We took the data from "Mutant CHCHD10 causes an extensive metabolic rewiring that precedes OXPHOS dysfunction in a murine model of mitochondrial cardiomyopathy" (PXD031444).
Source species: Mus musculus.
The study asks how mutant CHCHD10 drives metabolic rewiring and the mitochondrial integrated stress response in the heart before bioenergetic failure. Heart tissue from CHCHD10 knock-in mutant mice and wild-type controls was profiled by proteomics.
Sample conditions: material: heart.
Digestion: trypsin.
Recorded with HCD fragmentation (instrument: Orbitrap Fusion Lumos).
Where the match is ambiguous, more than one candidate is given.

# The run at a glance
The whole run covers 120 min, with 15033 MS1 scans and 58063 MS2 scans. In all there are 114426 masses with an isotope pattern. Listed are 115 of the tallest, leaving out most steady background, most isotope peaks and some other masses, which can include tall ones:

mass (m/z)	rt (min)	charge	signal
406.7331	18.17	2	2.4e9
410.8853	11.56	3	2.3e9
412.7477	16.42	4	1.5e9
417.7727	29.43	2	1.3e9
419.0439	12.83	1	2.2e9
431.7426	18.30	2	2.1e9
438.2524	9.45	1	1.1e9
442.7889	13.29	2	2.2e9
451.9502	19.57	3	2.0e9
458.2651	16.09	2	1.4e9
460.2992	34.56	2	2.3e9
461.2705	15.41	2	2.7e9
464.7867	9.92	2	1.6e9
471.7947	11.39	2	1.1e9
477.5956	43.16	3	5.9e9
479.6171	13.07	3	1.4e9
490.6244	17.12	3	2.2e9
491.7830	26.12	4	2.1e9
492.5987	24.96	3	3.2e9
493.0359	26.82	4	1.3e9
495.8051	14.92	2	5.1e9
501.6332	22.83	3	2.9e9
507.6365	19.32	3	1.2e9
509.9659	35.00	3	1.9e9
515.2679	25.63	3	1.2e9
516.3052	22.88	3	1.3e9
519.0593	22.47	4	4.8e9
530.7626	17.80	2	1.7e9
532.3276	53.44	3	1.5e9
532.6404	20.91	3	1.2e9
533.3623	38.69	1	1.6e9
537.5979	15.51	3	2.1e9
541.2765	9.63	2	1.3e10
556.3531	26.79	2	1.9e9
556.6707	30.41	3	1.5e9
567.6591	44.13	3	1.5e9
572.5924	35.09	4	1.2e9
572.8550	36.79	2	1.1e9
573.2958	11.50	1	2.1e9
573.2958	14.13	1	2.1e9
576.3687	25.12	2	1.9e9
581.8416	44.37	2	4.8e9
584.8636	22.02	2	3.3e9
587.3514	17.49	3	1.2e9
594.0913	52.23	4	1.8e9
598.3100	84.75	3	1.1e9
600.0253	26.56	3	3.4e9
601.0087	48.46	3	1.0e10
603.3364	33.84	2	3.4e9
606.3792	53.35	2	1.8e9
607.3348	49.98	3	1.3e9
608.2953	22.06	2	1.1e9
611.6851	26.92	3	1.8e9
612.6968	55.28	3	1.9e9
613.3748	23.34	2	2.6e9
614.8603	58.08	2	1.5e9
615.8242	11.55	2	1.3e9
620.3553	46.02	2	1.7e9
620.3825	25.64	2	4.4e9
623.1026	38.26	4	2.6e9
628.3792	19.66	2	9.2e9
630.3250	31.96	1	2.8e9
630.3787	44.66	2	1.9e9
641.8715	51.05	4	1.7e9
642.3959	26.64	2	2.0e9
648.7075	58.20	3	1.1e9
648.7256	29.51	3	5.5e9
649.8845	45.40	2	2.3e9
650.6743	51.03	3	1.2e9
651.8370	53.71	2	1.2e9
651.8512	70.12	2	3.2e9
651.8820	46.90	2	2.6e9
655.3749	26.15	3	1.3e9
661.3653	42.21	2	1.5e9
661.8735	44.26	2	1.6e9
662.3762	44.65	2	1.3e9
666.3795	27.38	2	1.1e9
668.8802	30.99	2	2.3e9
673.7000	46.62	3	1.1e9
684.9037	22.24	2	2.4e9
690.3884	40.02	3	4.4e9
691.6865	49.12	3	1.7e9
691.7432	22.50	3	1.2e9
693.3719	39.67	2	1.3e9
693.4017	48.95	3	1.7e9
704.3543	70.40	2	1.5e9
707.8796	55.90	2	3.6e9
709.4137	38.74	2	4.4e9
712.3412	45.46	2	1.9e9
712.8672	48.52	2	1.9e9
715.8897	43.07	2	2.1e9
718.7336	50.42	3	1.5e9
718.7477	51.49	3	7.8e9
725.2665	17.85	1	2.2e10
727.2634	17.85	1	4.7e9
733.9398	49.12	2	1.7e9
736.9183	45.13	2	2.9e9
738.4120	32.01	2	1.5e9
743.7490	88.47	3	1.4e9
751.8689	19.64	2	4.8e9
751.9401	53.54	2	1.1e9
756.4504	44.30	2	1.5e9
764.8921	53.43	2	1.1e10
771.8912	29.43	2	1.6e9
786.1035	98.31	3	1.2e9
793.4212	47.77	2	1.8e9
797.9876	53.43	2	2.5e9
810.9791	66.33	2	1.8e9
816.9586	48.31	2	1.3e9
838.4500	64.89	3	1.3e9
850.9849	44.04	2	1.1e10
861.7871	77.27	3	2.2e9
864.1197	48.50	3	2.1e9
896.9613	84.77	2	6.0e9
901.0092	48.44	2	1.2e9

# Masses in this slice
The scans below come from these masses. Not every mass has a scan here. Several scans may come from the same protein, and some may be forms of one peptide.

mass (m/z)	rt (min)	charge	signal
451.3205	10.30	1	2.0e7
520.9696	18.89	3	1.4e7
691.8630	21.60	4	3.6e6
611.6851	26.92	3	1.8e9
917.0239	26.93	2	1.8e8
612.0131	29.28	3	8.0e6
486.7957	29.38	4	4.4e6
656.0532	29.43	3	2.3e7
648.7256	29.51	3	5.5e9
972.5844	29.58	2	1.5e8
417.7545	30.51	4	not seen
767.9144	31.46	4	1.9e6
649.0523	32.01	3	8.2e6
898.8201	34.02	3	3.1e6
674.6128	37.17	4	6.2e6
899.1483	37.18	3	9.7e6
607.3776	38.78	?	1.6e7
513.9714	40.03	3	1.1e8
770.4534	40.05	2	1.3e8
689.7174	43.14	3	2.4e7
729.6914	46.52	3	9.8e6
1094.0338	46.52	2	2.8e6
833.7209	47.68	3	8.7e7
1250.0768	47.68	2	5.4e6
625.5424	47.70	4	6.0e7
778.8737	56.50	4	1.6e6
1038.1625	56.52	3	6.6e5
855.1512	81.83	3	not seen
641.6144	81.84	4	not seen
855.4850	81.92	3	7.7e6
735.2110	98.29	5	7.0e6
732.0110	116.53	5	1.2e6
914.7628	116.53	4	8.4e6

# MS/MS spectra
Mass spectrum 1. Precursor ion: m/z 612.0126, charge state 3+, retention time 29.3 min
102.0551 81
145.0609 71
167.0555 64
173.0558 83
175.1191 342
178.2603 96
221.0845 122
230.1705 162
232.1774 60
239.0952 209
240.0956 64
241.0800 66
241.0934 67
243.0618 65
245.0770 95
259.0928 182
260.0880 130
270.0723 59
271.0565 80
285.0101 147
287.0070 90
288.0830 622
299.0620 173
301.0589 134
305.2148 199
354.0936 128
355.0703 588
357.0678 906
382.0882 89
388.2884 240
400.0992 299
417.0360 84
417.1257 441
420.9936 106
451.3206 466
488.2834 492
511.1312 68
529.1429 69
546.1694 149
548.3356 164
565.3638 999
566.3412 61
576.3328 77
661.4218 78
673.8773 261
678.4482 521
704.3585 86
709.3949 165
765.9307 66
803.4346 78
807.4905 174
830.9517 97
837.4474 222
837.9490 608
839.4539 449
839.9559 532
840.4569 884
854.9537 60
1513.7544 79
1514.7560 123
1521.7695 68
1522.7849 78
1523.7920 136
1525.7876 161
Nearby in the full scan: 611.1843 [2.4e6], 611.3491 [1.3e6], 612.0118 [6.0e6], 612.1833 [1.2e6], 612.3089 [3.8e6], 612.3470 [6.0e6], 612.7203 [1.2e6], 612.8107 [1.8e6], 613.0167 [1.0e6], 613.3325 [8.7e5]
First choice: (+304.21)-TK(+304.21)YETDAIQ(+0.98)R
Conf.: 0.55
Close rivals: n/a
From: Myosin-6 (Myh6, Q02566) (or a close relative), if the peptide is right
Fragment annotation: 488.2834 [y4]; 175.1191 [y1]; 673.8773 [b6^2]; 305.2148 [tag ion]; 709.3949 [b7^2]; 704.3585 [y6]; 102.0551 [Imm-E]; 765.9307 [b8^2]

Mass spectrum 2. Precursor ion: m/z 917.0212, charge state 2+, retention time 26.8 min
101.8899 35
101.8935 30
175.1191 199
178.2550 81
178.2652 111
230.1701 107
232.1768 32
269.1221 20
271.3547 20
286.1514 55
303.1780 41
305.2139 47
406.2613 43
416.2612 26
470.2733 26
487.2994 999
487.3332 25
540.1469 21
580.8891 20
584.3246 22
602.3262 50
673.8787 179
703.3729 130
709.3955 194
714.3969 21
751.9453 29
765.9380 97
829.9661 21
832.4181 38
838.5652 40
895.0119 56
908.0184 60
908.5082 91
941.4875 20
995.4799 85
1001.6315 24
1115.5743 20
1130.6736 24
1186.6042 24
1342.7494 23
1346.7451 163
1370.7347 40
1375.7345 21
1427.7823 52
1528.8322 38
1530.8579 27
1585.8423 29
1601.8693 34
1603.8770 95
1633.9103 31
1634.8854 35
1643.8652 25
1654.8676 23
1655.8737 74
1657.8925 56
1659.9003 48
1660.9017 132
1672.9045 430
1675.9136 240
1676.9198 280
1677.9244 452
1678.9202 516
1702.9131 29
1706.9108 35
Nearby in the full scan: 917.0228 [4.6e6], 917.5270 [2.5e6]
First choice: (+304.21)-TK(+304.21)YETDAIQR
Conf.: 0.99
Close rivals: n/a
From: Myosin-6 (Myh6, Q02566) (or a close relative)
Fragment annotation: 487.2994 [y4]; 175.1191 [y1]; 709.3955 [b7^2]; 673.8787 [b6^2]; 1346.7451 [b6]; 703.3729 [y6]; 765.9380 [b8^2]; 908.5082 [parent-NH3^2]; 995.4799 [y8]; 908.0184 [parent-H2O^2]; 286.1514 [y2-NH3]; 1427.7823 [y9]; 602.3262 [y5]; 305.2139 [tag ion]; 406.2613 [b1]; 303.1780 [y2]; 838.5652 [b2]; 832.4181 [y7]; 1530.8579 [b8]; 416.2612 [y3]; 470.2733 [y4-NH3]; 1130.6736 [b4]; 1001.6315 [b3]; 714.3969 [y9^2]; 829.9661 [b9^2]

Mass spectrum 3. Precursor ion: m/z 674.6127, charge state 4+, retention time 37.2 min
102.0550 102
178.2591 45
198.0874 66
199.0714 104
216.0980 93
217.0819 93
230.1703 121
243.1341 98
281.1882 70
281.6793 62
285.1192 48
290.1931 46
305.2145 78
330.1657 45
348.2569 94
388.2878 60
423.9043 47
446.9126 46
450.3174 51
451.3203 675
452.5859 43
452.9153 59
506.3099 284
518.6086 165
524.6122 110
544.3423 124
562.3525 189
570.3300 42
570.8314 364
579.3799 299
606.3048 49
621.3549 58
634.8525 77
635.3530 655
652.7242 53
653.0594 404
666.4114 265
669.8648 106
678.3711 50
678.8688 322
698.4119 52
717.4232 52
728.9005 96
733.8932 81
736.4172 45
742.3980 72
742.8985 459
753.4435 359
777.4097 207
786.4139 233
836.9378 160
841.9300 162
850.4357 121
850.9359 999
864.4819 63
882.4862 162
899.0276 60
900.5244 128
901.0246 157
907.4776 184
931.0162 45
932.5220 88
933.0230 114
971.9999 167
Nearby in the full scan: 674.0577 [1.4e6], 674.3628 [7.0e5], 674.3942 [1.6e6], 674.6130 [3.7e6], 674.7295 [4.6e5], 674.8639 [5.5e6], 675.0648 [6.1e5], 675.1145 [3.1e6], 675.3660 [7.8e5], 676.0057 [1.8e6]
First choice: (+304.21)-Q(-17.03)K(+304.21)YEESQSELESSQK(+304.21)
Conf.: 0.70
Close rivals: n/a
From: Myosin-6 (Myh6, Q02566) (or a close relative), if the peptide is right
Fragment annotation: 850.9359 [b9^2]; 451.3203 [y1]; 635.3530 [b5^2]; 742.8985 [b7^2]; 570.8314 [b4^2]; 753.4435 [y4]; 678.8688 [b6^2]; 579.3799 [y2]; 506.3099 [b3^2]; 666.4114 [y3]; 786.4139 [b8^2]; 777.4097 [b8-H2O^2]; 562.3525 [y2-NH3]; 907.4776 [b10^2]; 971.9999 [b11^2]; 841.9300 [b9-H2O^2]; 882.4862 [y5]; 669.8648 [b6-H2O^2]; 199.0714 [int(ES-H2O)]; 102.0550 [Imm-E]; 243.1341 [int(EL)]; 216.0980 [int(SQ)]; 217.0819 [int(ES)]; 733.8932 [b7-H2O^2]; 305.2145 [tag ion]; 198.0874 [int(SQ-H2O)]; 864.4819 [y5-H2O]; 281.6793 [y2-NH3^2]; 290.1931 [y2^2]; 736.4172 [y4-NH3]; 330.1657 [int(SEL)]

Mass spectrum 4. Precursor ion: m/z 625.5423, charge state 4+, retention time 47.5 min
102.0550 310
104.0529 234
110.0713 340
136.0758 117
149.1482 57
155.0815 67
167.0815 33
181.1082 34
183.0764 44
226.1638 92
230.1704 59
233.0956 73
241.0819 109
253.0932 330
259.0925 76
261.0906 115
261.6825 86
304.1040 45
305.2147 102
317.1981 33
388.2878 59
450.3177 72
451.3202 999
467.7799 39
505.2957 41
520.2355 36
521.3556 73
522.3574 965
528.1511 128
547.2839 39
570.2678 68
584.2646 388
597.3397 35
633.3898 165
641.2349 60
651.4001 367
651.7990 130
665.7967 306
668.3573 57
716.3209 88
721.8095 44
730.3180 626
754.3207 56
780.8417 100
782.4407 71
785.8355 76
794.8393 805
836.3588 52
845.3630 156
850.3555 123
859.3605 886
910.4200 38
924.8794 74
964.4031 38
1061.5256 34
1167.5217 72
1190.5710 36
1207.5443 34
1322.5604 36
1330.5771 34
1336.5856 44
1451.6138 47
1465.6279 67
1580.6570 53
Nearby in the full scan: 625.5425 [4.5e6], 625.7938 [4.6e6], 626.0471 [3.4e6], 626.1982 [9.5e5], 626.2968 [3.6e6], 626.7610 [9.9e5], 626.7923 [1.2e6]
First choice: HDC(+57.02)DLLREQYEEEMEAK(+304.21)
Conf.: 0.99
Close rivals: n/a
From: Myosin-6 (Myh6, Q02566)
Fragment annotation: 451.3202 [y1]; 522.3574 [y2]; 859.3605 [b13^2]; 794.8393 [b12^2]; 730.3180 [b11^2]; 584.2646 [b9^2]; 651.4001 [y3]; 110.0713 [Imm-H]; 253.0932 [b2]; 102.0550 [Imm-E]; 665.7967 [b10^2]; 104.0529 [Imm-M]; 633.3898 [y3-H2O]; 528.1511 [b4]; 850.3555 [b13-H2O^2]; 136.0758 [Imm-Y]; 261.0906 [int(EM)]; 241.0819 [int(EE-H2O)]; 305.2147 [tag ion]; 226.1638 [y1^2]; 261.6825 [y2^2]; 785.8355 [b12-H2O^2]; 259.0925 [int(EE)]; 924.8794 [b14^2]; 233.0956 [int(EM-CO)]; 1167.5217 [b9]; 782.4407 [y4]; 641.2349 [b5]; 754.3207 [b6]; 721.8095 [b11-NH3^2]; 910.4200 [b7]; 520.2355 [b8^2]; 1330.5771 [b10]; 317.1981 [y3-H2O^2]

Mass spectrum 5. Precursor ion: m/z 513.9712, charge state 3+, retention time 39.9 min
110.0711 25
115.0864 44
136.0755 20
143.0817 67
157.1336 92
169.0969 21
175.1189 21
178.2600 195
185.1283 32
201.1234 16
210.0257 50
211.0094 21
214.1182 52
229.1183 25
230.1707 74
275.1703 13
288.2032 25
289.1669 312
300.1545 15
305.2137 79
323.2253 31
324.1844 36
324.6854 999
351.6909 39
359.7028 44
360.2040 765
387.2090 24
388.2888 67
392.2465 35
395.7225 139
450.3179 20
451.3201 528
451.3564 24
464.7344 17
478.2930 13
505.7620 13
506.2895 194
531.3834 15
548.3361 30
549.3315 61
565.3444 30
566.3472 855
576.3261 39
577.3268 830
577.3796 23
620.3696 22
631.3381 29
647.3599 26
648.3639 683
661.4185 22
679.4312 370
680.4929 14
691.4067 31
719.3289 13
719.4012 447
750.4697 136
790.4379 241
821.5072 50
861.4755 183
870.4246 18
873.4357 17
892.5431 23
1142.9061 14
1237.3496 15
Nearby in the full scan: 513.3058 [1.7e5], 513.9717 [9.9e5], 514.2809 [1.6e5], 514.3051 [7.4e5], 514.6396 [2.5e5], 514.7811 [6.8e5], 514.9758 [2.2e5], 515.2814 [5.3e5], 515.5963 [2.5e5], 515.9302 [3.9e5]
First choice: (+304.21)-SNAAAAALDK(+304.21)
Conf.: 0.99
Close rivals: n/a
From: Myosin-6 (Myh6, Q02566) (or a close relative)
Fragment annotation: 566.3472 [y2]; 577.3268 [b3]; 648.3639 [b4]; 451.3201 [y1]; 719.4012 [b5]; 679.4312 [y3]; 790.4379 [b6]; 506.2895 [b2]; 861.4755 [b7]; 750.4697 [y4]; 157.1336 [int(AL-CO)]; 305.2137 [tag ion]; 143.0817 [int(AA)]; 549.3315 [a3]; 214.1182 [int(AAA)]; 821.5072 [y5]; 115.0864 [int(AA-CO)]; 392.2465 [b1]; 185.1283 [int(AL)]; 691.4067 [a5]; 548.3361 [y2-H2O]; 631.3381 [b4-NH3]; 229.1183 [int(LD)]; 892.5431 [y6]; 620.3696 [a4]; 661.4185 [y3-H2O]; 201.1234 [int(LD-CO)]; 300.1545 [int(ALD)]; 478.2930 [a2]

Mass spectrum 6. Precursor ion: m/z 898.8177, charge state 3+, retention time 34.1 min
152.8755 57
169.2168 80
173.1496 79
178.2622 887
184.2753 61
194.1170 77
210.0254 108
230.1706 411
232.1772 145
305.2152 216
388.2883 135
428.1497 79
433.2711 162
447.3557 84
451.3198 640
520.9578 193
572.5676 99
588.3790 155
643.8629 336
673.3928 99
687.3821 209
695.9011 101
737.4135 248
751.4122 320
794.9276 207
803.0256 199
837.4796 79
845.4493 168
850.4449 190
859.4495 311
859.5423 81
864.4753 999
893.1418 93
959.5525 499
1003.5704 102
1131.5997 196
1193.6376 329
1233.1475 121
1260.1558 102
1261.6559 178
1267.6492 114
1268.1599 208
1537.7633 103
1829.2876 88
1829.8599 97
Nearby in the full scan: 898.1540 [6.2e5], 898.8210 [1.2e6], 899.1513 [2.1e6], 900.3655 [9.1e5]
First choice: (+304.21)-QK(+304.21)YEESQSELE(-18.01)SSQK(+304.21)
Conf.: 0.30
Close rivals: (+304.21)-QK(+304.21)YEESQSELESS(-18.01)QK(+304.21), probability 0.30; (+304.21)-QK(+304.21)YEESQSELES(-18.01)SQK(+304.21), probability 0.30
From: Myosin-6 (Myh6, Q02566) (or a close relative)
Fragment annotation for the first candidate: 864.4753 [y5]; 451.3198 [y1]; 959.5525 [y6-H2O]; 643.8629 [b5^2]; 1193.6376 [y8]; 751.4122 [b7^2]; 859.4495 [b9^2]; 305.2152 [tag ion]; 687.3821 [b6^2]; 794.9276 [b8^2]; 1131.5997 [y14^2]; 850.4449 [b9-H2O^2]; 433.2711 [b1]; 1537.7633 [y11]; 1829.8599 [y13]; 893.1418 [parent-NH3^3]

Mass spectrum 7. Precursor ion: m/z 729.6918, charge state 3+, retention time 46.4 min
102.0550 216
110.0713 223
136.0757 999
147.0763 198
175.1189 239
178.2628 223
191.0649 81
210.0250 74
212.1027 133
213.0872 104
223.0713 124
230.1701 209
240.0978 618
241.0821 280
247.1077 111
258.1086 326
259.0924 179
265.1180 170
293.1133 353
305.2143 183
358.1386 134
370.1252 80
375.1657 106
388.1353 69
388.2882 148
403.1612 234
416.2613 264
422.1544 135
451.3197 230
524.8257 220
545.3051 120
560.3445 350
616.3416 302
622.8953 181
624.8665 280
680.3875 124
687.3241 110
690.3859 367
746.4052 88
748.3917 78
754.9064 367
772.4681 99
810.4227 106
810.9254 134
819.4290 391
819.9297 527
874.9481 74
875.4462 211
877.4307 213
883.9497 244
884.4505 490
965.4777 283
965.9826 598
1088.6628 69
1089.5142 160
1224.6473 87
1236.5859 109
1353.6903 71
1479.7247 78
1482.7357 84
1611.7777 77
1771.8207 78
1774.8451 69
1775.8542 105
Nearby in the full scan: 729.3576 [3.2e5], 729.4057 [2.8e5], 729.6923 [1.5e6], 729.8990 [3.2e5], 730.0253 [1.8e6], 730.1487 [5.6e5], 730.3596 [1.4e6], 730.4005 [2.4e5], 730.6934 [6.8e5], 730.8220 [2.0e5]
First choice: EQYEEEMEAK(+304.21)AELQR
Conf.: 0.99
Close rivals: n/a
From: Myosin-6 (Myh6, Q02566)
Fragment annotation: 136.0757 [Imm-Y]; 240.0978 [b2-H2O]; 965.9826 [y13^2 M+1]; 819.9297 [y11^2 M+1]; 884.4505 [y12^2 M+1]; 819.4290 [y11^2]; 754.9064 [y10^2]; 690.3859 [y9^2]; 293.1133 [int(YE)]; 560.3445 [y7^2]; 258.1086 [b2]; 616.3416 [y5]; 965.4777 [y13^2]; 241.0821 [b2-NH3]; 624.8665 [y8^2]; 416.2613 [y3]; 883.9497 [y12^2]; 175.1189 [y1]; 403.1612 [b3-H2O]; 524.8257 [y6^2]; 102.0550 [a1]; 305.2143 [tag ion]; 259.0924 [int(EE)]; 265.1180 [int(YE-CO)]; 422.1544 [int(YEE)]; 810.9254 [y11-H2O^2 M+1]; 545.3051 [y4]; 810.4227 [y11-H2O^2]; 370.1252 [int(EEE-H2O)]; 874.9481 [y12-H2O^2]; 388.1353 [int(EEE)]

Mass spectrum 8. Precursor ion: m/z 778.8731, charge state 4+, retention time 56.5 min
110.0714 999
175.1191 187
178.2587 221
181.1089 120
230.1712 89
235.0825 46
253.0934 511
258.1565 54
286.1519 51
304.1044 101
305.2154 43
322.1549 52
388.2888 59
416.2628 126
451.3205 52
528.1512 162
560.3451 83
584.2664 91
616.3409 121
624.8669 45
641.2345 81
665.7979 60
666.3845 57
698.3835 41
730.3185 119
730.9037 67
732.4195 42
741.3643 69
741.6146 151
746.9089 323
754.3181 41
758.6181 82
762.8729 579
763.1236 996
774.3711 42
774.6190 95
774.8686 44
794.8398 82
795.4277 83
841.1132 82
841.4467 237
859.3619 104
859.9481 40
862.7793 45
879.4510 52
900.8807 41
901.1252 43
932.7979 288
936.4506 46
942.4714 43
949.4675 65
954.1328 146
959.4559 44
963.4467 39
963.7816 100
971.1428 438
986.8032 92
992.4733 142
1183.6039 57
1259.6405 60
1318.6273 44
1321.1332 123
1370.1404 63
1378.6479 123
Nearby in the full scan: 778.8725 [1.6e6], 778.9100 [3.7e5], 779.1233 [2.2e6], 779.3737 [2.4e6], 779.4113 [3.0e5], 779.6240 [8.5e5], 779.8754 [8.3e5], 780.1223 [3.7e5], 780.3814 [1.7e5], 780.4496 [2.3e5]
Compared with scan 4, the neutral mass is about 613.32 Da heavier. Recurring here: scan 4's b4, b5, b6, b9^2, b10^2, b11^2, b12^2 and b13^2.
First choice: HDC(+57.02)DLLREQYEEEM(+15.99)EAK(+304.21)AELQR
Conf.: 0.99
Close rivals: n/a
From: Myosin-6 (Myh6, Q02566)
Fragment annotation: 110.0714 [Imm-H]; 763.1236 [parent-CH4SO^4 M+1]; 762.8729 [parent-CH4SO^4]; 253.0934 [b2]; 175.1191 [y1]; 528.1512 [b4]; 954.1328 [y20^3]; 992.4733 [y21^3]; 416.2628 [y3]; 616.3409 [y5]; 730.3185 [b11^2]; 859.3619 [b13^2]; 774.6190 [parent-NH3^4]; 584.2664 [b9^2]; 560.3451 [y7^2]; 794.8398 [b12^2]; 641.2345 [b5]; 665.7979 [b10^2]; 666.3845 [y9-CH4SO^2]; 286.1519 [y2-NH3]; 235.0825 [b2-H2O]; 624.8669 [y8^2]; 774.8686 [parent-NH3^4 M+1]; 305.2154 [tag ion]; 774.3711 [parent-H2O^4]; 698.3835 [y9^2]; 754.3181 [b6]

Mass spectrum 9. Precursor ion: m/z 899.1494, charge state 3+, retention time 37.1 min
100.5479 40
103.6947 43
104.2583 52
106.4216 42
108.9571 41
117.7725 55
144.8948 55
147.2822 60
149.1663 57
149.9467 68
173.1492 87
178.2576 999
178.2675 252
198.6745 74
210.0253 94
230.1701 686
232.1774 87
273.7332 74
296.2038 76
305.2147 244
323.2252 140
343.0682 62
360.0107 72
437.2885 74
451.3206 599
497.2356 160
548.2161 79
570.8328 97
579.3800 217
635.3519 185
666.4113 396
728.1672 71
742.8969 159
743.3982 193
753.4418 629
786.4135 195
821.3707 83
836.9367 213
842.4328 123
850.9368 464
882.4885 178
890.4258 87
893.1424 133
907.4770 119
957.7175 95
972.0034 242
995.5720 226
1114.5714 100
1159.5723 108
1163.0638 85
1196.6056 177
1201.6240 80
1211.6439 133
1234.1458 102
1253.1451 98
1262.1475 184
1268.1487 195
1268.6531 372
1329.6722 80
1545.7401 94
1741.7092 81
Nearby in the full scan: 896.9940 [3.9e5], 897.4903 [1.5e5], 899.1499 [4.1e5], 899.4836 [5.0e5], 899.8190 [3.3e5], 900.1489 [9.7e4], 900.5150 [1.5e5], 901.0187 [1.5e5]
First choice: (+304.21)-Q(-17.03)K(+304.21)YEESQSELESSQK(+304.21)
Conf.: 0.70
Close rivals: n/a
From: Myosin-6 (Myh6, Q02566) (or a close relative), if the peptide is right
Fragment annotation: 753.4418 [y4]; 451.3206 [y1]; 850.9368 [b9^2]; 666.4113 [y3]; 305.2147 [tag ion]; 972.0034 [b11^2]; 995.5720 [y6]; 579.3800 [y2]; 786.4135 [b8^2]; 743.3982 [b7^2 M+1]; 635.3519 [b5^2]; 882.4885 [y5]; 742.8969 [b7^2]; 1211.6439 [y8]; 893.1424 [parent-H2O^3]; 907.4770 [b10^2]; 570.8328 [b4^2]

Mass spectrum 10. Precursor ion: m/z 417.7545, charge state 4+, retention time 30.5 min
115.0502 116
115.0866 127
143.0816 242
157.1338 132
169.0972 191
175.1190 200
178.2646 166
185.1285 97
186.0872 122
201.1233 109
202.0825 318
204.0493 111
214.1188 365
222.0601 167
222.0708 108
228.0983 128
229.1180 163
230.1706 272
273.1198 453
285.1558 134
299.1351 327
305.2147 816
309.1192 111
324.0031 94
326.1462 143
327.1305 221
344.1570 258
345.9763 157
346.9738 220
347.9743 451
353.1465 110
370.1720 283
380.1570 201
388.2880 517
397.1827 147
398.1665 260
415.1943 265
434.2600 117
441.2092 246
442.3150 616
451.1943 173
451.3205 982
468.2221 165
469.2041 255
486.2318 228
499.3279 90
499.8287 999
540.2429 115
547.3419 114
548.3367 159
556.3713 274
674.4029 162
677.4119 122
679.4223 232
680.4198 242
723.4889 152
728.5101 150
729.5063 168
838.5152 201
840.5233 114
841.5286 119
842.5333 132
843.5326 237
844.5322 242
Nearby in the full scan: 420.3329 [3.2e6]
First choice: SNAAAAALDK(+304.21)K(+304.21)
Conf.: 0.99
Close rivals: n/a
From: Myosin-6 (Myh6, Q02566) (or a close relative)
Fragment annotation: 499.8287 [y3^2]; 451.3205 [y1]; 305.2147 [tag ion]; 442.3150 [y2^2]; 273.1198 [b3]; 214.1188 [int(AAA)]; 202.0825 [b2]; 556.3713 [y4^2]; 415.1943 [b5]; 398.1665 [b5-NH3]; 344.1570 [b4]; 469.2041 [b6-NH3]; 486.2318 [b6]; 327.1305 [b4-NH3]; 468.2221 [b6-H2O]; 397.1827 [b5-H2O]; 326.1462 [b4-H2O]; 285.1558 [int(AAAA)]; 540.2429 [b7-NH3]

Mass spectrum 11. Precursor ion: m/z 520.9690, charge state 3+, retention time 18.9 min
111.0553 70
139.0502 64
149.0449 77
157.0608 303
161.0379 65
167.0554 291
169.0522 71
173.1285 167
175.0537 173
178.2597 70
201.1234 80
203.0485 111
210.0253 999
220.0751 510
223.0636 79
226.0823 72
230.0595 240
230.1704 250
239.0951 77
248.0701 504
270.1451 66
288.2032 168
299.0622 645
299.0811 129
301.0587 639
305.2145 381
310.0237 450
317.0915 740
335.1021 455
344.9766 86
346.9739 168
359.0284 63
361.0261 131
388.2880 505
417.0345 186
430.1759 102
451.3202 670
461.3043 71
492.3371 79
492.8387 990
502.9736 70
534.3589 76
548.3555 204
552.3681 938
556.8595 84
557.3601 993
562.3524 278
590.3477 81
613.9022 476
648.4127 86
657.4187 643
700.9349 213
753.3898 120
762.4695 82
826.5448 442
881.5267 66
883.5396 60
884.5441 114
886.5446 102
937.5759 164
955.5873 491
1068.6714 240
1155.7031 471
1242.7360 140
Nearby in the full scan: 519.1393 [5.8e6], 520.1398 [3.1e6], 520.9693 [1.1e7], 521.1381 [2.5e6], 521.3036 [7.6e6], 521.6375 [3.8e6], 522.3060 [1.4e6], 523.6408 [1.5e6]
First choice: C(+57.02)SSLEK(+304.21)TK(+304.21)
Conf.: 0.99
Close rivals: n/a
From: Myosin-6 (Myh6, Q02566) (or a close relative)
Fragment annotation: 557.3601 [y4^2]; 492.8387 [y3^2]; 552.3681 [y2]; 317.0915 [b3-H2O]; 451.3202 [y1]; 657.4187 [y6^2]; 220.0751 [a2]; 248.0701 [b2]; 613.9022 [y5^2]; 335.1021 [b3]; 305.2145 [tag ion]; 562.3524 [int(EK(+304.21))]; 230.0595 [b2-H2O]; 700.9349 [y7^2]; 548.3555 [y4-H2O^2]; 173.1285 [int(SL-CO)]; 430.1759 [b4-H2O]; 648.4127 [y6-H2O^2]; 762.4695 [int(SLEK(+304.21))]; 201.1234 [int(SL)]; 534.3589 [y2-H2O]

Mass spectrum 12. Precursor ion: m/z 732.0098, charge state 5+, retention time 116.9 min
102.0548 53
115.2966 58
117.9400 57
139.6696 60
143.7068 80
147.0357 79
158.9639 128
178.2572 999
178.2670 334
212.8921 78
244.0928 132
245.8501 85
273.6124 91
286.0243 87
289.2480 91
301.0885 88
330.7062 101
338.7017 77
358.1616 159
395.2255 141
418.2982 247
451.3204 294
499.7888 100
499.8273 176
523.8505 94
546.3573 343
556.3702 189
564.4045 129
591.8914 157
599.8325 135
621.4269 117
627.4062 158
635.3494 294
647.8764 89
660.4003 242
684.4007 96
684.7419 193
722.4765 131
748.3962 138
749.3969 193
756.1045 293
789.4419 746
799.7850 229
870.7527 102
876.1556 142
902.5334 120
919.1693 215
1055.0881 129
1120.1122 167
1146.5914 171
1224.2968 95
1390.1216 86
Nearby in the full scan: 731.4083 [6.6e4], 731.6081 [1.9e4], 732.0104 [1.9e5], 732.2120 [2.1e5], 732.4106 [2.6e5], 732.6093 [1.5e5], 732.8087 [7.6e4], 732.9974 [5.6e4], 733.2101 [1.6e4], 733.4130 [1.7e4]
Against scan 10, the neutral mass is about 1988.02 Da heavier. The peaks in common include scan 10's y1, y3^2 and y4^2.
First choice: (+304.21)-LQNEIEDLMVDVERSNAAAAALDK(+304.21)K(+304.21)
Conf.: 0.99
Close rivals: n/a
From: Myosin-6 (Myh6, Q02566) (or a close relative)
Fragment annotation: 789.4419 [b4]; 546.3573 [b2]; 451.3204 [y1]; 756.1045 [y16^3]; 418.2982 [b1]; 660.4003 [b3]; 799.7850 [y17^3]; 684.7419 [y14^3]; 556.3702 [y4^2]; 499.8273 [y3^2]; 1146.5914 [b7]; 358.1616 [int(IED)]; 627.4062 [y6^2]; 591.8914 [y5^2]; 902.5334 [b5]; 102.0548 [Imm-E]

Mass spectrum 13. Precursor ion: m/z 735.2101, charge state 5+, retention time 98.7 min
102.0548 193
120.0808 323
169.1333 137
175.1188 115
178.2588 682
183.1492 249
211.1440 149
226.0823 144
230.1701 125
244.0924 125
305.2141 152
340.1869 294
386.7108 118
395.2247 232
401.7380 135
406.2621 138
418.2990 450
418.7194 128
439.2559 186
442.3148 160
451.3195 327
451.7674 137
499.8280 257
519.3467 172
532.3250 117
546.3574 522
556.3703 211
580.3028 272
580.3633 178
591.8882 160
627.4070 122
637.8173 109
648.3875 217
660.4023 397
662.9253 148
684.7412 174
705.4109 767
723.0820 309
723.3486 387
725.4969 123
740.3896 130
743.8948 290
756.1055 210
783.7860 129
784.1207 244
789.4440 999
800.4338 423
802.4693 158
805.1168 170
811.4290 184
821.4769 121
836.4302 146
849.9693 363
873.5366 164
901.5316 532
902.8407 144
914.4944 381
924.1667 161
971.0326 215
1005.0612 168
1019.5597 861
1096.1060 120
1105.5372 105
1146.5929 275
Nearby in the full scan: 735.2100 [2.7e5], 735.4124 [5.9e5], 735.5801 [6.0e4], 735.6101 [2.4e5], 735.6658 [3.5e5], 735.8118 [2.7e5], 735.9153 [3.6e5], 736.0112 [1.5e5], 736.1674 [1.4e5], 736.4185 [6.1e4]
Compared with scan 12, the neutral mass is about 16.00 Da heavier. Shared peaks include that scan's b7, y1, y3^2, y4^2, y5^2, y6^2, y14^3 and y16^3. Moved by the same mass, divided by the ion's charge: scan 12's y17^3 to 805.1168.
First choice: (+304.21)-LQNEIEDLM(+15.99)VDVERSNAAAAALDK(+304.21)K(+304.21)
Conf.: 0.99
Close rivals: n/a
From: Myosin-6 (Myh6, Q02566) (or a close relative)
Fragment annotation: 789.4440 [b4]; 546.3574 [b2]; 418.2990 [b1]; 660.4023 [b3]; 451.3195 [y1]; 723.0820 [y15^3]; 1146.5929 [b7]; 499.8280 [y3^2]; 556.3703 [y4^2]; 756.1055 [y16^3]; 102.0548 [Imm-E]; 684.7412 [y14^3]; 805.1168 [y17^3]; 924.1667 [y20^3]; 591.8882 [y5^2]; 442.3148 [y2^2]; 305.2141 [tag ion]; 662.9253 [y7^2]; 627.4070 [y6^2]
Further peaks fit a co-eluting peptide: (+304.21)-TLEGPVPLEVIVIDQNDNRPIFR (4+), giving 175.1188 [y1]; 519.3467 [b2]; 532.3250 [y4]; 648.3875 [b3]; 705.4109 [b4]; 802.4693 [y6]; 901.5316 [b6]

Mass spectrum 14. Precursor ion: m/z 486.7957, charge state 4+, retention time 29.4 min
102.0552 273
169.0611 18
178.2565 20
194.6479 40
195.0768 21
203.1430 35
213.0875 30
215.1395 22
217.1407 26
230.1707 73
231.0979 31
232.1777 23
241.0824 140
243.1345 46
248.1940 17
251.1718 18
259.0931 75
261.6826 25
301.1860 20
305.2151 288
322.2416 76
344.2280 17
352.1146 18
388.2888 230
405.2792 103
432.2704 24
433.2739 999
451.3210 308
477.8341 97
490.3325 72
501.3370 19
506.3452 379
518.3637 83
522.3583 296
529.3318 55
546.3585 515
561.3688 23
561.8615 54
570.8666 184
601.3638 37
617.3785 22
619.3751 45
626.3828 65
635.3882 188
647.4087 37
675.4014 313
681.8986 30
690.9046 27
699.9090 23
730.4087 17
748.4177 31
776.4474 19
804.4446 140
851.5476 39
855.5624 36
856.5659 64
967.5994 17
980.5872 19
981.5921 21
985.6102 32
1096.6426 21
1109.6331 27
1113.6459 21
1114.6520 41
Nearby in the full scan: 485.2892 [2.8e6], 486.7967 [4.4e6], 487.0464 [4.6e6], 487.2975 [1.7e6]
First choice: (+304.21)-QLEEEGK(+304.21)AK(+304.21)
Conf.: 0.99
Close rivals: n/a
From: Myosin-6 (Myh6, Q02566)
Fragment annotation: 433.2739 [b1]; 546.3585 [b2]; 506.3452 [y4^2]; 675.4014 [b3]; 451.3210 [y1]; 522.3583 [y2]; 305.2151 [tag ion]; 102.0552 [Imm-E]; 635.3882 [y6^2]; 570.8666 [y5^2]; 804.4446 [b4]; 241.0824 [int(EE-H2O)]; 405.2792 [a1]; 477.8341 [y3^2]; 518.3637 [a2]; 259.0931 [int(EE)]; 490.3325 [int(GK(+304.21))]; 626.3828 [y6-H2O^2]; 529.3318 [b2-NH3]; 561.8615 [y5-H2O^2]; 243.1345 [int(LE)]; 619.3751 [int(EGK(+304.21))]; 647.4087 [a3]; 601.3638 [int(EGK(+304.21)-H2O)]; 231.0979 [int(EE-CO)]; 748.4177 [int(EEGK(+304.21))]; 690.9046 [y7-H2O^2]; 261.6826 [y2^2]; 699.9090 [y7^2]; 561.3688 [int(GK(+304.21)A)]; 215.1395 [int(LE-CO)]; 776.4474 [a4]

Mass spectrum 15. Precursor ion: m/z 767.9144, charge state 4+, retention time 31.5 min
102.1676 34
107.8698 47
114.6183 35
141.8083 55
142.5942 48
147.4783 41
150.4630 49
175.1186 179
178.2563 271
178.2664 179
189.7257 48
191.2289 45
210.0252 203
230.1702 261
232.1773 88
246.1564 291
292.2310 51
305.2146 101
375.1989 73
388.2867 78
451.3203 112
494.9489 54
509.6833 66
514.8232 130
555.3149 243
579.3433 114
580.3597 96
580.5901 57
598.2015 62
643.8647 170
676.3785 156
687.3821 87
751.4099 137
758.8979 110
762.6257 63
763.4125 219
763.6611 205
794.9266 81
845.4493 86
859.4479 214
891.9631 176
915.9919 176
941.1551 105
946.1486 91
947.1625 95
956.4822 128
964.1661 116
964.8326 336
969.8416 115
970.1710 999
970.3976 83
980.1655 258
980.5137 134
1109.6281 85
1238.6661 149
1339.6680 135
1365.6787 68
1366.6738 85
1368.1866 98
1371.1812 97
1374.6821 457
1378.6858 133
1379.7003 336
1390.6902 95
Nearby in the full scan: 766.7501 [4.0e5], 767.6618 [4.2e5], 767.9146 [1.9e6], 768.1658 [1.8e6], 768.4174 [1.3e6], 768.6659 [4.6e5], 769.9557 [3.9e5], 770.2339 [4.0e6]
First choice: (+304.21)-QK(+304.21)YEESQSELESSQK(+304.21)EAR
Conf.: 0.99
Close rivals: n/a
From: Myosin-6 (Myh6, Q02566) (or a close relative)
Fragment annotation: 246.1564 [y2]; 555.3149 [y7^2]; 763.4125 [parent-H2O^4]; 859.4479 [b9^2]; 763.6611 [parent-NH3^4]; 175.1186 [y1]; 915.9919 [b10^2]; 891.9631 [y13^2]; 643.8647 [b5^2]; 676.3785 [y9^2]; 1238.6661 [y8]; 751.4099 [b7^2]; 980.5137 [b11^2]; 514.8232 [b3^2]; 956.4822 [y14^2]; 579.3433 [b4^2]; 305.2146 [tag ion]; 687.3821 [b6^2]; 1109.6281 [y7]; 794.9266 [b8^2]; 375.1989 [y3]

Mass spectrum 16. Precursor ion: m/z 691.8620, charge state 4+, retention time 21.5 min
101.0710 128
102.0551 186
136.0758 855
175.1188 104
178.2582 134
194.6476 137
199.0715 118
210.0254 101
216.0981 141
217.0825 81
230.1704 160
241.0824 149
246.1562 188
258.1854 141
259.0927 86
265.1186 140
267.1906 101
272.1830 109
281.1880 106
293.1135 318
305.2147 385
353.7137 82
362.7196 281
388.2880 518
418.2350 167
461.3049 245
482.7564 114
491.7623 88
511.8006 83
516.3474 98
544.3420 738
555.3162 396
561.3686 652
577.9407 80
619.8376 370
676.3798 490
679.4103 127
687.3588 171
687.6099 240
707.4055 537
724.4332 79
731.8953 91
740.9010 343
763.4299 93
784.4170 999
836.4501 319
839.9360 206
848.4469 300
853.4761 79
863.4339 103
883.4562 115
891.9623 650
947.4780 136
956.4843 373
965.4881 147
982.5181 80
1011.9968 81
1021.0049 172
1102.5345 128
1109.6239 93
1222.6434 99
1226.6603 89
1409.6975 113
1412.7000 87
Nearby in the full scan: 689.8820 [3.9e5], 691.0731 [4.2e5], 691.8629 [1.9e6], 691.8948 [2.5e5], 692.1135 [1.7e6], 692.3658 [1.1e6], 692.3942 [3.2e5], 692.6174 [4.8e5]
Against scan 15, the neutral mass is about 304.21 Da lighter. Recurring here: that scan's y1, y2, y7, y7^2, y9^2, y13^2 and y14^2. Shifted by that mass, divided by the ion's charge: scan 15's b3^2 to 362.7196, b5^2 to 491.7623.
First choice: QK(+304.21)YEESQSELESSQK(+304.21)EAR
Conf.: 0.99
Close rivals: n/a
From: Myosin-6 (Myh6, Q02566) (or a close relative)
Fragment annotation: 784.4170 [y11^2]; 136.0758 [Imm-Y]; 544.3420 [b2-NH3]; 561.3686 [b2]; 891.9623 [y13^2]; 707.4055 [b3-NH3]; 676.3798 [y9^2]; 555.3162 [y7^2]; 305.2147 [tag ion]; 956.4843 [y14^2]; 619.8376 [y8^2]; 740.9010 [y10^2]; 836.4501 [b4-NH3]; 293.1135 [int(YE)]; 848.4469 [y12^2]; 362.7196 [b3^2]; 687.6099 [parent-NH3^4]; 839.9360 [y12-NH3^2]; 246.1562 [y2]; 102.0551 [Imm-E]; 1021.0049 [y15^2]; 687.3588 [parent-H2O^4]; 418.2350 [b4-H2O^2]; 241.0824 [int(EE-H2O)]; 965.4881 [b5-NH3]; 216.0981 [int(SQ)]; 265.1186 [int(YE-CO)]; 947.4780 [y14-H2O^2]; 1102.5345 [y16^2]; 101.0710 [a1]; 199.0715 [int(ES-H2O)]; 883.4562 [y13-NH3^2]; 482.7564 [b5-H2O^2]; 272.1830 [b2-H2O^2]; 281.1880 [b2^2]; 175.1188 [y1]; 1109.6239 [y7]; 731.8953 [y10-H2O^2]; 491.7623 [b5^2]; 259.0927 [int(EE)]; 511.8006 [y6^2]; 353.7137 [b3-H2O^2]; 217.0825 [int(ES)]; 1011.9968 [y15-H2O^2]; 982.5181 [b5]; 853.4761 [b4]; 724.4332 [b3]

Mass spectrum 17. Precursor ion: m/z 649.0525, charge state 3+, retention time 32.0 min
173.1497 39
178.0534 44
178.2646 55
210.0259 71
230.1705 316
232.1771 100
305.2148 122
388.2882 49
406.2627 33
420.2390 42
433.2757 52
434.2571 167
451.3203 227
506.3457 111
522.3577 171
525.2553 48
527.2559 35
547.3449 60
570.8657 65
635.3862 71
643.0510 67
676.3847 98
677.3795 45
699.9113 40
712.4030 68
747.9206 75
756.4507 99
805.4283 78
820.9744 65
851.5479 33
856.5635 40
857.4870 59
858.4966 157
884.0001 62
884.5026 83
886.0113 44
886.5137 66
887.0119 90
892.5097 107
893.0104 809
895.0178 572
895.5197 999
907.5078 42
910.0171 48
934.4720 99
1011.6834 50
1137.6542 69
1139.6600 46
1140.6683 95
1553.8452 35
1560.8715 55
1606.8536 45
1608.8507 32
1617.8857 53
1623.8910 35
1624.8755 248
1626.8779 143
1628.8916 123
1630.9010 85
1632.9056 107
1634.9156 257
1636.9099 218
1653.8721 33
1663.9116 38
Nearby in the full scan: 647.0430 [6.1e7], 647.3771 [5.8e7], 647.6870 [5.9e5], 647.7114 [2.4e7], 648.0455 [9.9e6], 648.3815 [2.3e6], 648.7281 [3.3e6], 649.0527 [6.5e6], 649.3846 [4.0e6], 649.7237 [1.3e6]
Against scan 14, the neutral mass is about 0.98 Da heavier. Recurring here: that scan's y1, y2, y4^2, y5^2, y6^2 and y7^2. Shifted by that mass: scan 14's b1 to 434.2571, b2 to 547.3449, b3 to 676.3847, b4 to 805.4283.
First choice: (+304.21)-Q(+0.98)LEEEGK(+304.21)AK(+304.21)
Conf.: 0.99
Close rivals: n/a
From: Myosin-6 (Myh6, Q02566)
Fragment annotation: 451.3203 [y1]; 522.3577 [y2]; 434.2571 [b1]; 305.2148 [tag ion]; 506.3457 [y4^2]; 934.4720 [b5]; 756.4507 [y8^2]; 676.3847 [b3]; 805.4283 [b4]; 747.9206 [b8^2]; 635.3862 [y6^2]; 712.4030 [b7^2]; 643.0510 [parent-H2O^3]; 570.8657 [y5^2]; 547.3449 [b2]; 1011.6834 [y4]; 699.9113 [y7^2]; 406.2627 [a1]

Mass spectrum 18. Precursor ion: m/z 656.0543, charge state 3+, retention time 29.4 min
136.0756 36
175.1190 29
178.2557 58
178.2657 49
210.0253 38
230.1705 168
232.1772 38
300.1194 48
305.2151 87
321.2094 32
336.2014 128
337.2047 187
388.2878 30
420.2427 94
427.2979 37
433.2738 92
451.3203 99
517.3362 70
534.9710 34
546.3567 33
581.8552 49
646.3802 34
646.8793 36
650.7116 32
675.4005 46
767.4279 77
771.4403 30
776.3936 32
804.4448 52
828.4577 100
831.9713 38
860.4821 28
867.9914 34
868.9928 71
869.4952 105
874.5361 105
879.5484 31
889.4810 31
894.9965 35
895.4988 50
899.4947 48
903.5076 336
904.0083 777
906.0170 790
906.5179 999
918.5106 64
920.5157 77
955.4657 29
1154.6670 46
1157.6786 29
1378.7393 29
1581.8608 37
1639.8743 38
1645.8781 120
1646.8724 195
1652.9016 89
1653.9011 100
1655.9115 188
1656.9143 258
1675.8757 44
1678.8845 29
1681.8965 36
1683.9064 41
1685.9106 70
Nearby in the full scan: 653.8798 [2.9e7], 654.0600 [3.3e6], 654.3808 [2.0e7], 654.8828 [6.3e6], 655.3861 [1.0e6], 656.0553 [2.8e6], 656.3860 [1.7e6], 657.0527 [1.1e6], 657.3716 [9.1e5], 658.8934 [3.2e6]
First choice: (+304.21)-QLEEEGK(+304.21)AK(+304.21) + a sodium ion in place of a proton (+21.982 Da) (site open)
Conf.: 0.40
Close rivals: n/a
From: Myosin-6 (Myh6, Q02566), if the peptide is right
Fragment annotation: 451.3203 [y1]; 433.2738 [b1]; 305.2151 [tag ion]; 804.4448 [b4]; 581.8552 [y5^2]; 675.4005 [b3]; 646.8793 [y6^2 M+1]; 646.3802 [y6^2]; 546.3567 [b2]; 955.4657 [b5]

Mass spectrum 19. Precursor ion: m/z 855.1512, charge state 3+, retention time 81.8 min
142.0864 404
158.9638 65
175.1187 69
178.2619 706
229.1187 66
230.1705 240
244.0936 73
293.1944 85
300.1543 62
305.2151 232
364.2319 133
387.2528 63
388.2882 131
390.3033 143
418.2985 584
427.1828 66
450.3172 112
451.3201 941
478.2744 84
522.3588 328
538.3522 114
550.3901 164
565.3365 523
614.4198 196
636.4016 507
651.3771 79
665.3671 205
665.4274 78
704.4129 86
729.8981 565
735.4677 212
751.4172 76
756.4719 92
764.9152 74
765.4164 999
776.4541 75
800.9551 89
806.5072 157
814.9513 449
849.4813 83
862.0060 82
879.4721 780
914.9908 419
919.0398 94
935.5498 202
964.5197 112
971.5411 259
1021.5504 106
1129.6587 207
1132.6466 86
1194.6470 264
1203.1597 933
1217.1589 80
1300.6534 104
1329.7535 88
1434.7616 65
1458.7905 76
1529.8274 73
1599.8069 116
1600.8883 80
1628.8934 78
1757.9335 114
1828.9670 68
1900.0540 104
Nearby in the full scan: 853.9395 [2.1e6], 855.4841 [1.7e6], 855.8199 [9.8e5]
First choice: (+304.21)-LAQRLQDAEEAVEAVNAK(+304.21)
Conf.: 0.99
Close rivals: n/a
From: Myosin-6 (Myh6, Q02566) (or a close relative)
Fragment annotation: 765.4164 [b11^2]; 451.3201 [y1]; 879.4721 [b13^2]; 418.2985 [b1]; 729.8981 [b10^2]; 565.3365 [b7^2]; 636.4016 [y3]; 814.9513 [b12^2]; 914.9908 [b14^2]; 522.3588 [y2]; 305.2151 [tag ion]; 735.4677 [y4]; 1129.6587 [b7]; 935.5498 [y6]; 806.5072 [y5]; 390.3033 [a1]; 1757.9335 [b13]; 964.5197 [b15^2]; 1021.5504 [b16^2]; 756.4719 [b4-NH3]; 1329.7535 [b9]; 849.4813 [parent-NH3^3]; 1628.8934 [b12]; 1458.7905 [b10]; 1529.8274 [b11]; 244.0936 [int(QD)]; 1828.9670 [b14]; 229.1187 [int(VE)]; 387.2528 [b4^2]; 300.1543 [int(EAV)]

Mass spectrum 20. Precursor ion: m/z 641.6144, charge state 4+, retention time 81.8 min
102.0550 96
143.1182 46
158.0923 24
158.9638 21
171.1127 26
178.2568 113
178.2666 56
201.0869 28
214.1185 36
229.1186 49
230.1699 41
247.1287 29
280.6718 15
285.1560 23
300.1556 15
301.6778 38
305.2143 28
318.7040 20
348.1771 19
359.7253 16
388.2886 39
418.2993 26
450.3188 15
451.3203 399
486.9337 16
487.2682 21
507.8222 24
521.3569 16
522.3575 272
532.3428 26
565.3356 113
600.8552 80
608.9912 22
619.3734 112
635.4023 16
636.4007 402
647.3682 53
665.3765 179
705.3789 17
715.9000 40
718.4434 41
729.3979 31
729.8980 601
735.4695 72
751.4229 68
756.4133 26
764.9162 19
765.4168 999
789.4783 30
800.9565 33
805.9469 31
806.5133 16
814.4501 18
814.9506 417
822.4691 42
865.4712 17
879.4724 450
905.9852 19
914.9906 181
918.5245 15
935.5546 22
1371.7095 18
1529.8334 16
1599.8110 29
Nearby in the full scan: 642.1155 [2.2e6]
The same neutral mass as scan 19, in a different charge state and at about the same time. Shared peaks include scan 19's b13^2, b14^2, y1, y2, y3, y4, y5 and y6.
First choice: (+304.21)-LAQRLQDAEEAVEAVNAK(+304.21)
Conf.: 0.99
Close rivals: n/a
From: Myosin-6 (Myh6, Q02566) (or a close relative)
Fragment annotation: 765.4168 [b11^2]; 729.8980 [b10^2]; 879.4724 [b13^2]; 814.9506 [b12^2]; 636.4007 [y3]; 451.3203 [y1]; 522.3575 [y2]; 914.9906 [b14^2]; 665.3765 [b9^2]; 565.3356 [b7^2]; 619.3734 [y3-NH3]; 102.0550 [Imm-E]; 600.8552 [b8^2]; 735.4695 [y4]; 229.1186 [int(VE)]; 143.1182 [int(AV-CO)]; 718.4434 [y4-NH3]; 214.1185 [int(VN)]; 805.9469 [b12-H2O^2]; 789.4783 [y5-NH3]; 201.0869 [int(AE)]; 305.2143 [tag ion]; 756.4133 [b11-H2O^2]; 418.2993 [b1]; 171.1127 [int(AV)]; 507.8222 [b6^2]; 285.1560 [int(AVN)]; 935.5546 [y6]; 318.7040 [y3^2]; 905.9852 [b14-H2O^2]; 359.7253 [y4-NH3^2]; 1529.8334 [b11]; 806.5133 [y5]; 918.5245 [y6-NH3]; 300.1556 [int(EAV)]

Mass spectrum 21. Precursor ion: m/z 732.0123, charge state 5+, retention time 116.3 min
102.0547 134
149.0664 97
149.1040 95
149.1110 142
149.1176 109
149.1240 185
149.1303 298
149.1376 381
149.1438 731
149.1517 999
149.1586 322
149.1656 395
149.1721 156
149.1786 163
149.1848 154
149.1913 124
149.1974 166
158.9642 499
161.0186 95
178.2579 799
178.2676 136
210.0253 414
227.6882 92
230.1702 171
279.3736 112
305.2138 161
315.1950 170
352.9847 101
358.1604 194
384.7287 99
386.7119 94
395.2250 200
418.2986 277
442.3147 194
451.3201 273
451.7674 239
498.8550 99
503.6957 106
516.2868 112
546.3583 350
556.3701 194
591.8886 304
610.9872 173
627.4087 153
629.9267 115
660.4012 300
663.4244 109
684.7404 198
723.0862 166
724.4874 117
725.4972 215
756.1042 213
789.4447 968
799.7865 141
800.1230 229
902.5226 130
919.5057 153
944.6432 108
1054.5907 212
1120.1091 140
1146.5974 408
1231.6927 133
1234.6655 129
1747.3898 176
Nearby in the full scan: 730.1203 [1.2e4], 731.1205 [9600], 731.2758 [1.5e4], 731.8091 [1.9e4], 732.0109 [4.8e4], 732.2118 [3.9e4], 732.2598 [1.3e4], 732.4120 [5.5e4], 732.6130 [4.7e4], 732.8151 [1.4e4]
Same precursor as scan 12. Shared peaks include scan 12's b7, y1, y4^2, y5^2, y6^2, y14^3, y16^3 and y17^3.
First choice: (+304.21)-LQNEIEDLMVDVERSNAAAAALDK(+304.21)K(+304.21)
Conf.: 0.99
Close rivals: n/a
From: Myosin-6 (Myh6, Q02566) (or a close relative)
Fragment annotation: 789.4447 [b4]; 1146.5974 [b7]; 546.3583 [b2]; 591.8886 [y5^2]; 660.4012 [b3]; 418.2986 [b1]; 451.3201 [y1]; 800.1230 [y17^3 M+1]; 756.1042 [y16^3]; 684.7404 [y14^3]; 442.3147 [y2^2]; 556.3701 [y4^2]; 358.1604 [int(IED)]; 723.0862 [y15^3]; 305.2138 [tag ion]; 627.4087 [y6^2]; 799.7865 [y17^3]; 102.0547 [Imm-E]; 902.5226 [b5]

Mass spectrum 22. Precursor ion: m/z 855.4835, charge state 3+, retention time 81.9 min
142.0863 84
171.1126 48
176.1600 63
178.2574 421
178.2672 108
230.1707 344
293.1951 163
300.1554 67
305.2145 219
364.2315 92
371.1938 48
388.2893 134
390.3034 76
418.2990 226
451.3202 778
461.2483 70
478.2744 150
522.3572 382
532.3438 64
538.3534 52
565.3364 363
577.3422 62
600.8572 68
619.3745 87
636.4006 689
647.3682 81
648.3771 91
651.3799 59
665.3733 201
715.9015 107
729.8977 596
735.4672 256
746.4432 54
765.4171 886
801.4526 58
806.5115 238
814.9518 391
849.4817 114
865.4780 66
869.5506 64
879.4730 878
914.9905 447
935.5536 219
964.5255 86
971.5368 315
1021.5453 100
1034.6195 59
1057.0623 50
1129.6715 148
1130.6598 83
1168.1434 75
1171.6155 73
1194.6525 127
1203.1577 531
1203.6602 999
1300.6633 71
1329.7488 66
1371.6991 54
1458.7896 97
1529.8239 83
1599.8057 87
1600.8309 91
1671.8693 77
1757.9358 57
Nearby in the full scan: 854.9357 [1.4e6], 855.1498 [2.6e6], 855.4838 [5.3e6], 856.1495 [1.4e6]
First choice: (+304.21)-LAQRLQDAEEAVEAVNAK(+304.21) isolated at M+1
Conf.: 0.99
Close rivals: n/a
From: Myosin-6 (Myh6, Q02566) (or a close relative)
Fragment annotation: 765.4171 [b11^2]; 879.4730 [b13^2]; 451.3202 [y1]; 636.4006 [y3]; 729.8977 [b10^2]; 914.9905 [b14^2]; 814.9518 [b12^2]; 522.3572 [y2]; 565.3364 [b7^2]; 735.4672 [y4]; 806.5115 [y5]; 418.2990 [b1]; 305.2145 [tag ion]; 935.5536 [y6]; 665.3733 [b9^2]; 1129.6715 [b7]; 849.4817 [parent-NH3^3]; 1021.5453 [b16^2]; 1458.7896 [b10]; 619.3745 [y3-NH3]; 964.5255 [b15^2]; 1529.8239 [b11]; 390.3034 [a1]; 600.8572 [b8^2]; 300.1554 [int(EAV)]; 1329.7488 [b9]; 869.5506 [b5-NH3]; 1034.6195 [y7]; 1757.9358 [b13]; 1057.0623 [b17^2]; 371.1938 [int(AVEA)]; 171.1126 [int(AV)]

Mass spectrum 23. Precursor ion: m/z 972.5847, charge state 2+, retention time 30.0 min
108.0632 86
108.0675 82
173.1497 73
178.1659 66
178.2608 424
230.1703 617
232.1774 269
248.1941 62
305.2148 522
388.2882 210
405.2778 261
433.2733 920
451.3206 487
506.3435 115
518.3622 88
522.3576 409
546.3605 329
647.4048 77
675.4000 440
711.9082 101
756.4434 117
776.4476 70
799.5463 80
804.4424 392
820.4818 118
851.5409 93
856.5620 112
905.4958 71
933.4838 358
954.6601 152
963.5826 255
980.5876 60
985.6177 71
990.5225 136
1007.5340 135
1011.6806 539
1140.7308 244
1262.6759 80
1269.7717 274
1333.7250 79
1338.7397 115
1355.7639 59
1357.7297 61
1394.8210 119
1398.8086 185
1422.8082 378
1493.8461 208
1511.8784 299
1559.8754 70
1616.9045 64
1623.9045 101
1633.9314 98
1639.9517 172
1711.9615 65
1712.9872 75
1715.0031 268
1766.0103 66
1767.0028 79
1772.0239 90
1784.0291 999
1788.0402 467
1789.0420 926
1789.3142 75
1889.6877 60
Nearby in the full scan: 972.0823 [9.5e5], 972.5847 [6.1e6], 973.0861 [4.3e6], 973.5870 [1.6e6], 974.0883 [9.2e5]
The same neutral mass as scan 14, in a different charge state. Recurring here: scan 14's b1, b2, b3, b4, y1, y2 and y4^2.
First choice: (+304.21)-QLEEEGK(+304.21)AK(+304.21)
Conf.: 0.99
Close rivals: n/a
From: Myosin-6 (Myh6, Q02566)
Fragment annotation: 433.2733 [b1]; 1011.6806 [y4]; 305.2148 [tag ion]; 451.3206 [y1]; 675.4000 [b3]; 522.3576 [y2]; 804.4424 [b4]; 1422.8082 [b7]; 933.4838 [b5]; 546.3605 [b2]; 1269.7717 [y6]; 405.2778 [a1]; 963.5826 [parent-H2O^2]; 1140.7308 [y5]; 1493.8461 [b8]; 1398.8086 [y7]; 954.6601 [y3]; 1394.8210 [a7]; 756.4434 [y8^2]; 506.3435 [y4^2]; 711.9082 [b7^2]; 518.3622 [a2]; 647.4048 [a3]; 905.4958 [a5]; 776.4476 [a4]

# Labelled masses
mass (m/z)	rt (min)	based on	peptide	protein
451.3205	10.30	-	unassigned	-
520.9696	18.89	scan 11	C(+57.02)SSLEK(+304.21)TK(+304.21)	Myh6 (or a close relative)
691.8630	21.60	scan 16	QK(+304.21)YEESQSELESSQK(+304.21)EAR	Myh6 (or a close relative)
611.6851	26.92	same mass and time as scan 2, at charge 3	(+304.21)-TK(+304.21)YETDAIQR	Myh6 (or a close relative)
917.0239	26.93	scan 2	(+304.21)-TK(+304.21)YETDAIQR	Myh6 (or a close relative)
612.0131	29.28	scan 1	(+304.21)-TK(+304.21)YETDAIQ(+0.98)R (uncertain)	Myh6 (or a close relative), if the peptide is right
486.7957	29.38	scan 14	(+304.21)-QLEEEGK(+304.21)AK(+304.21)	Myh6
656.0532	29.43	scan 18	(+304.21)-QLEEEGK(+304.21)AK(+304.21) with a sodium ion in place of a proton (+21.982 Da); the site is not settled (only a guess)	Myh6, if the peptide is right
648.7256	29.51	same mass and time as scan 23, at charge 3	(+304.21)-QLEEEGK(+304.21)AK(+304.21)	Myh6
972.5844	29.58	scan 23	(+304.21)-QLEEEGK(+304.21)AK(+304.21)	Myh6
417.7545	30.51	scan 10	SNAAAAALDK(+304.21)K(+304.21)	Myh6 (or a close relative)
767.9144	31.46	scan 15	(+304.21)-QK(+304.21)YEESQSELESSQK(+304.21)EAR	Myh6 (or a close relative)
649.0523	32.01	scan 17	(+304.21)-Q(+0.98)LEEEGK(+304.21)AK(+304.21)	Myh6
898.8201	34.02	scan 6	(+304.21)-QK(+304.21)YEESQSELE(-18.01)SSQK(+304.21) (site uncertain)	Myh6 (or a close relative)
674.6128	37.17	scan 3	(+304.21)-Q(-17.03)K(+304.21)YEESQSELESSQK(+304.21) (uncertain)	Myh6 (or a close relative), if the peptide is right
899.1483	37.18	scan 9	(+304.21)-Q(-17.03)K(+304.21)YEESQSELESSQK(+304.21) (uncertain)	Myh6 (or a close relative), if the peptide is right
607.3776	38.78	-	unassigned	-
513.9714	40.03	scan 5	(+304.21)-SNAAAAALDK(+304.21)	Myh6 (or a close relative)
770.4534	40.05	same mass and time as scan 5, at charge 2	(+304.21)-SNAAAAALDK(+304.21)	Myh6 (or a close relative)
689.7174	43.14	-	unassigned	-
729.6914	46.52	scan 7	EQYEEEMEAK(+304.21)AELQR	Myh6
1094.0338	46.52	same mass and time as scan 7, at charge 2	EQYEEEMEAK(+304.21)AELQR	Myh6
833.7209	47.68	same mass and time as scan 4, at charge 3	HDC(+57.02)DLLREQYEEEMEAK(+304.21)	Myh6
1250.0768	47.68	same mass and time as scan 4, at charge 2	HDC(+57.02)DLLREQYEEEMEAK(+304.21)	Myh6
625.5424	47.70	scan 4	HDC(+57.02)DLLREQYEEEMEAK(+304.21)	Myh6
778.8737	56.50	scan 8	HDC(+57.02)DLLREQYEEEM(+15.99)EAK(+304.21)AELQR	Myh6
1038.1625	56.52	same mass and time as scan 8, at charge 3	HDC(+57.02)DLLREQYEEEM(+15.99)EAK(+304.21)AELQR	Myh6
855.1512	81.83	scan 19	(+304.21)-LAQRLQDAEEAVEAVNAK(+304.21)	Myh6 (or a close relative)
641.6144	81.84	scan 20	(+304.21)-LAQRLQDAEEAVEAVNAK(+304.21)	Myh6 (or a close relative)
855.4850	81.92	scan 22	(+304.21)-LAQRLQDAEEAVEAVNAK(+304.21) isolated at M+1	Myh6 (or a close relative)
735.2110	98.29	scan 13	(+304.21)-LQNEIEDLM(+15.99)VDVERSNAAAAALDK(+304.21)K(+304.21)	Myh6 (or a close relative)
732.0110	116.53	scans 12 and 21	(+304.21)-LQNEIEDLMVDVERSNAAAAALDK(+304.21)K(+304.21)	Myh6 (or a close relative)
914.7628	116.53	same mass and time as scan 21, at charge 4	(+304.21)-LQNEIEDLMVDVERSNAAAAALDK(+304.21)K(+304.21)	Myh6 (or a close relative)

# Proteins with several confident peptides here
- Scans 2, 4, 5, 6, 7, 8, 10, 11, 12, 13, 14, 15, 16, 17, 19, 20, 21, 22 and 23: 12 peptides of Myosin-6 (Myh6, Q02566). These scans cover residues 1320-1328, 1340-1361, 1375-1384, 1395-1420, 1423-1447 and 1460-1477 of its 1938 residues. 8 of the peptides could also come from a close relative. Scans 1, 3, 9 and 18 may belong here too.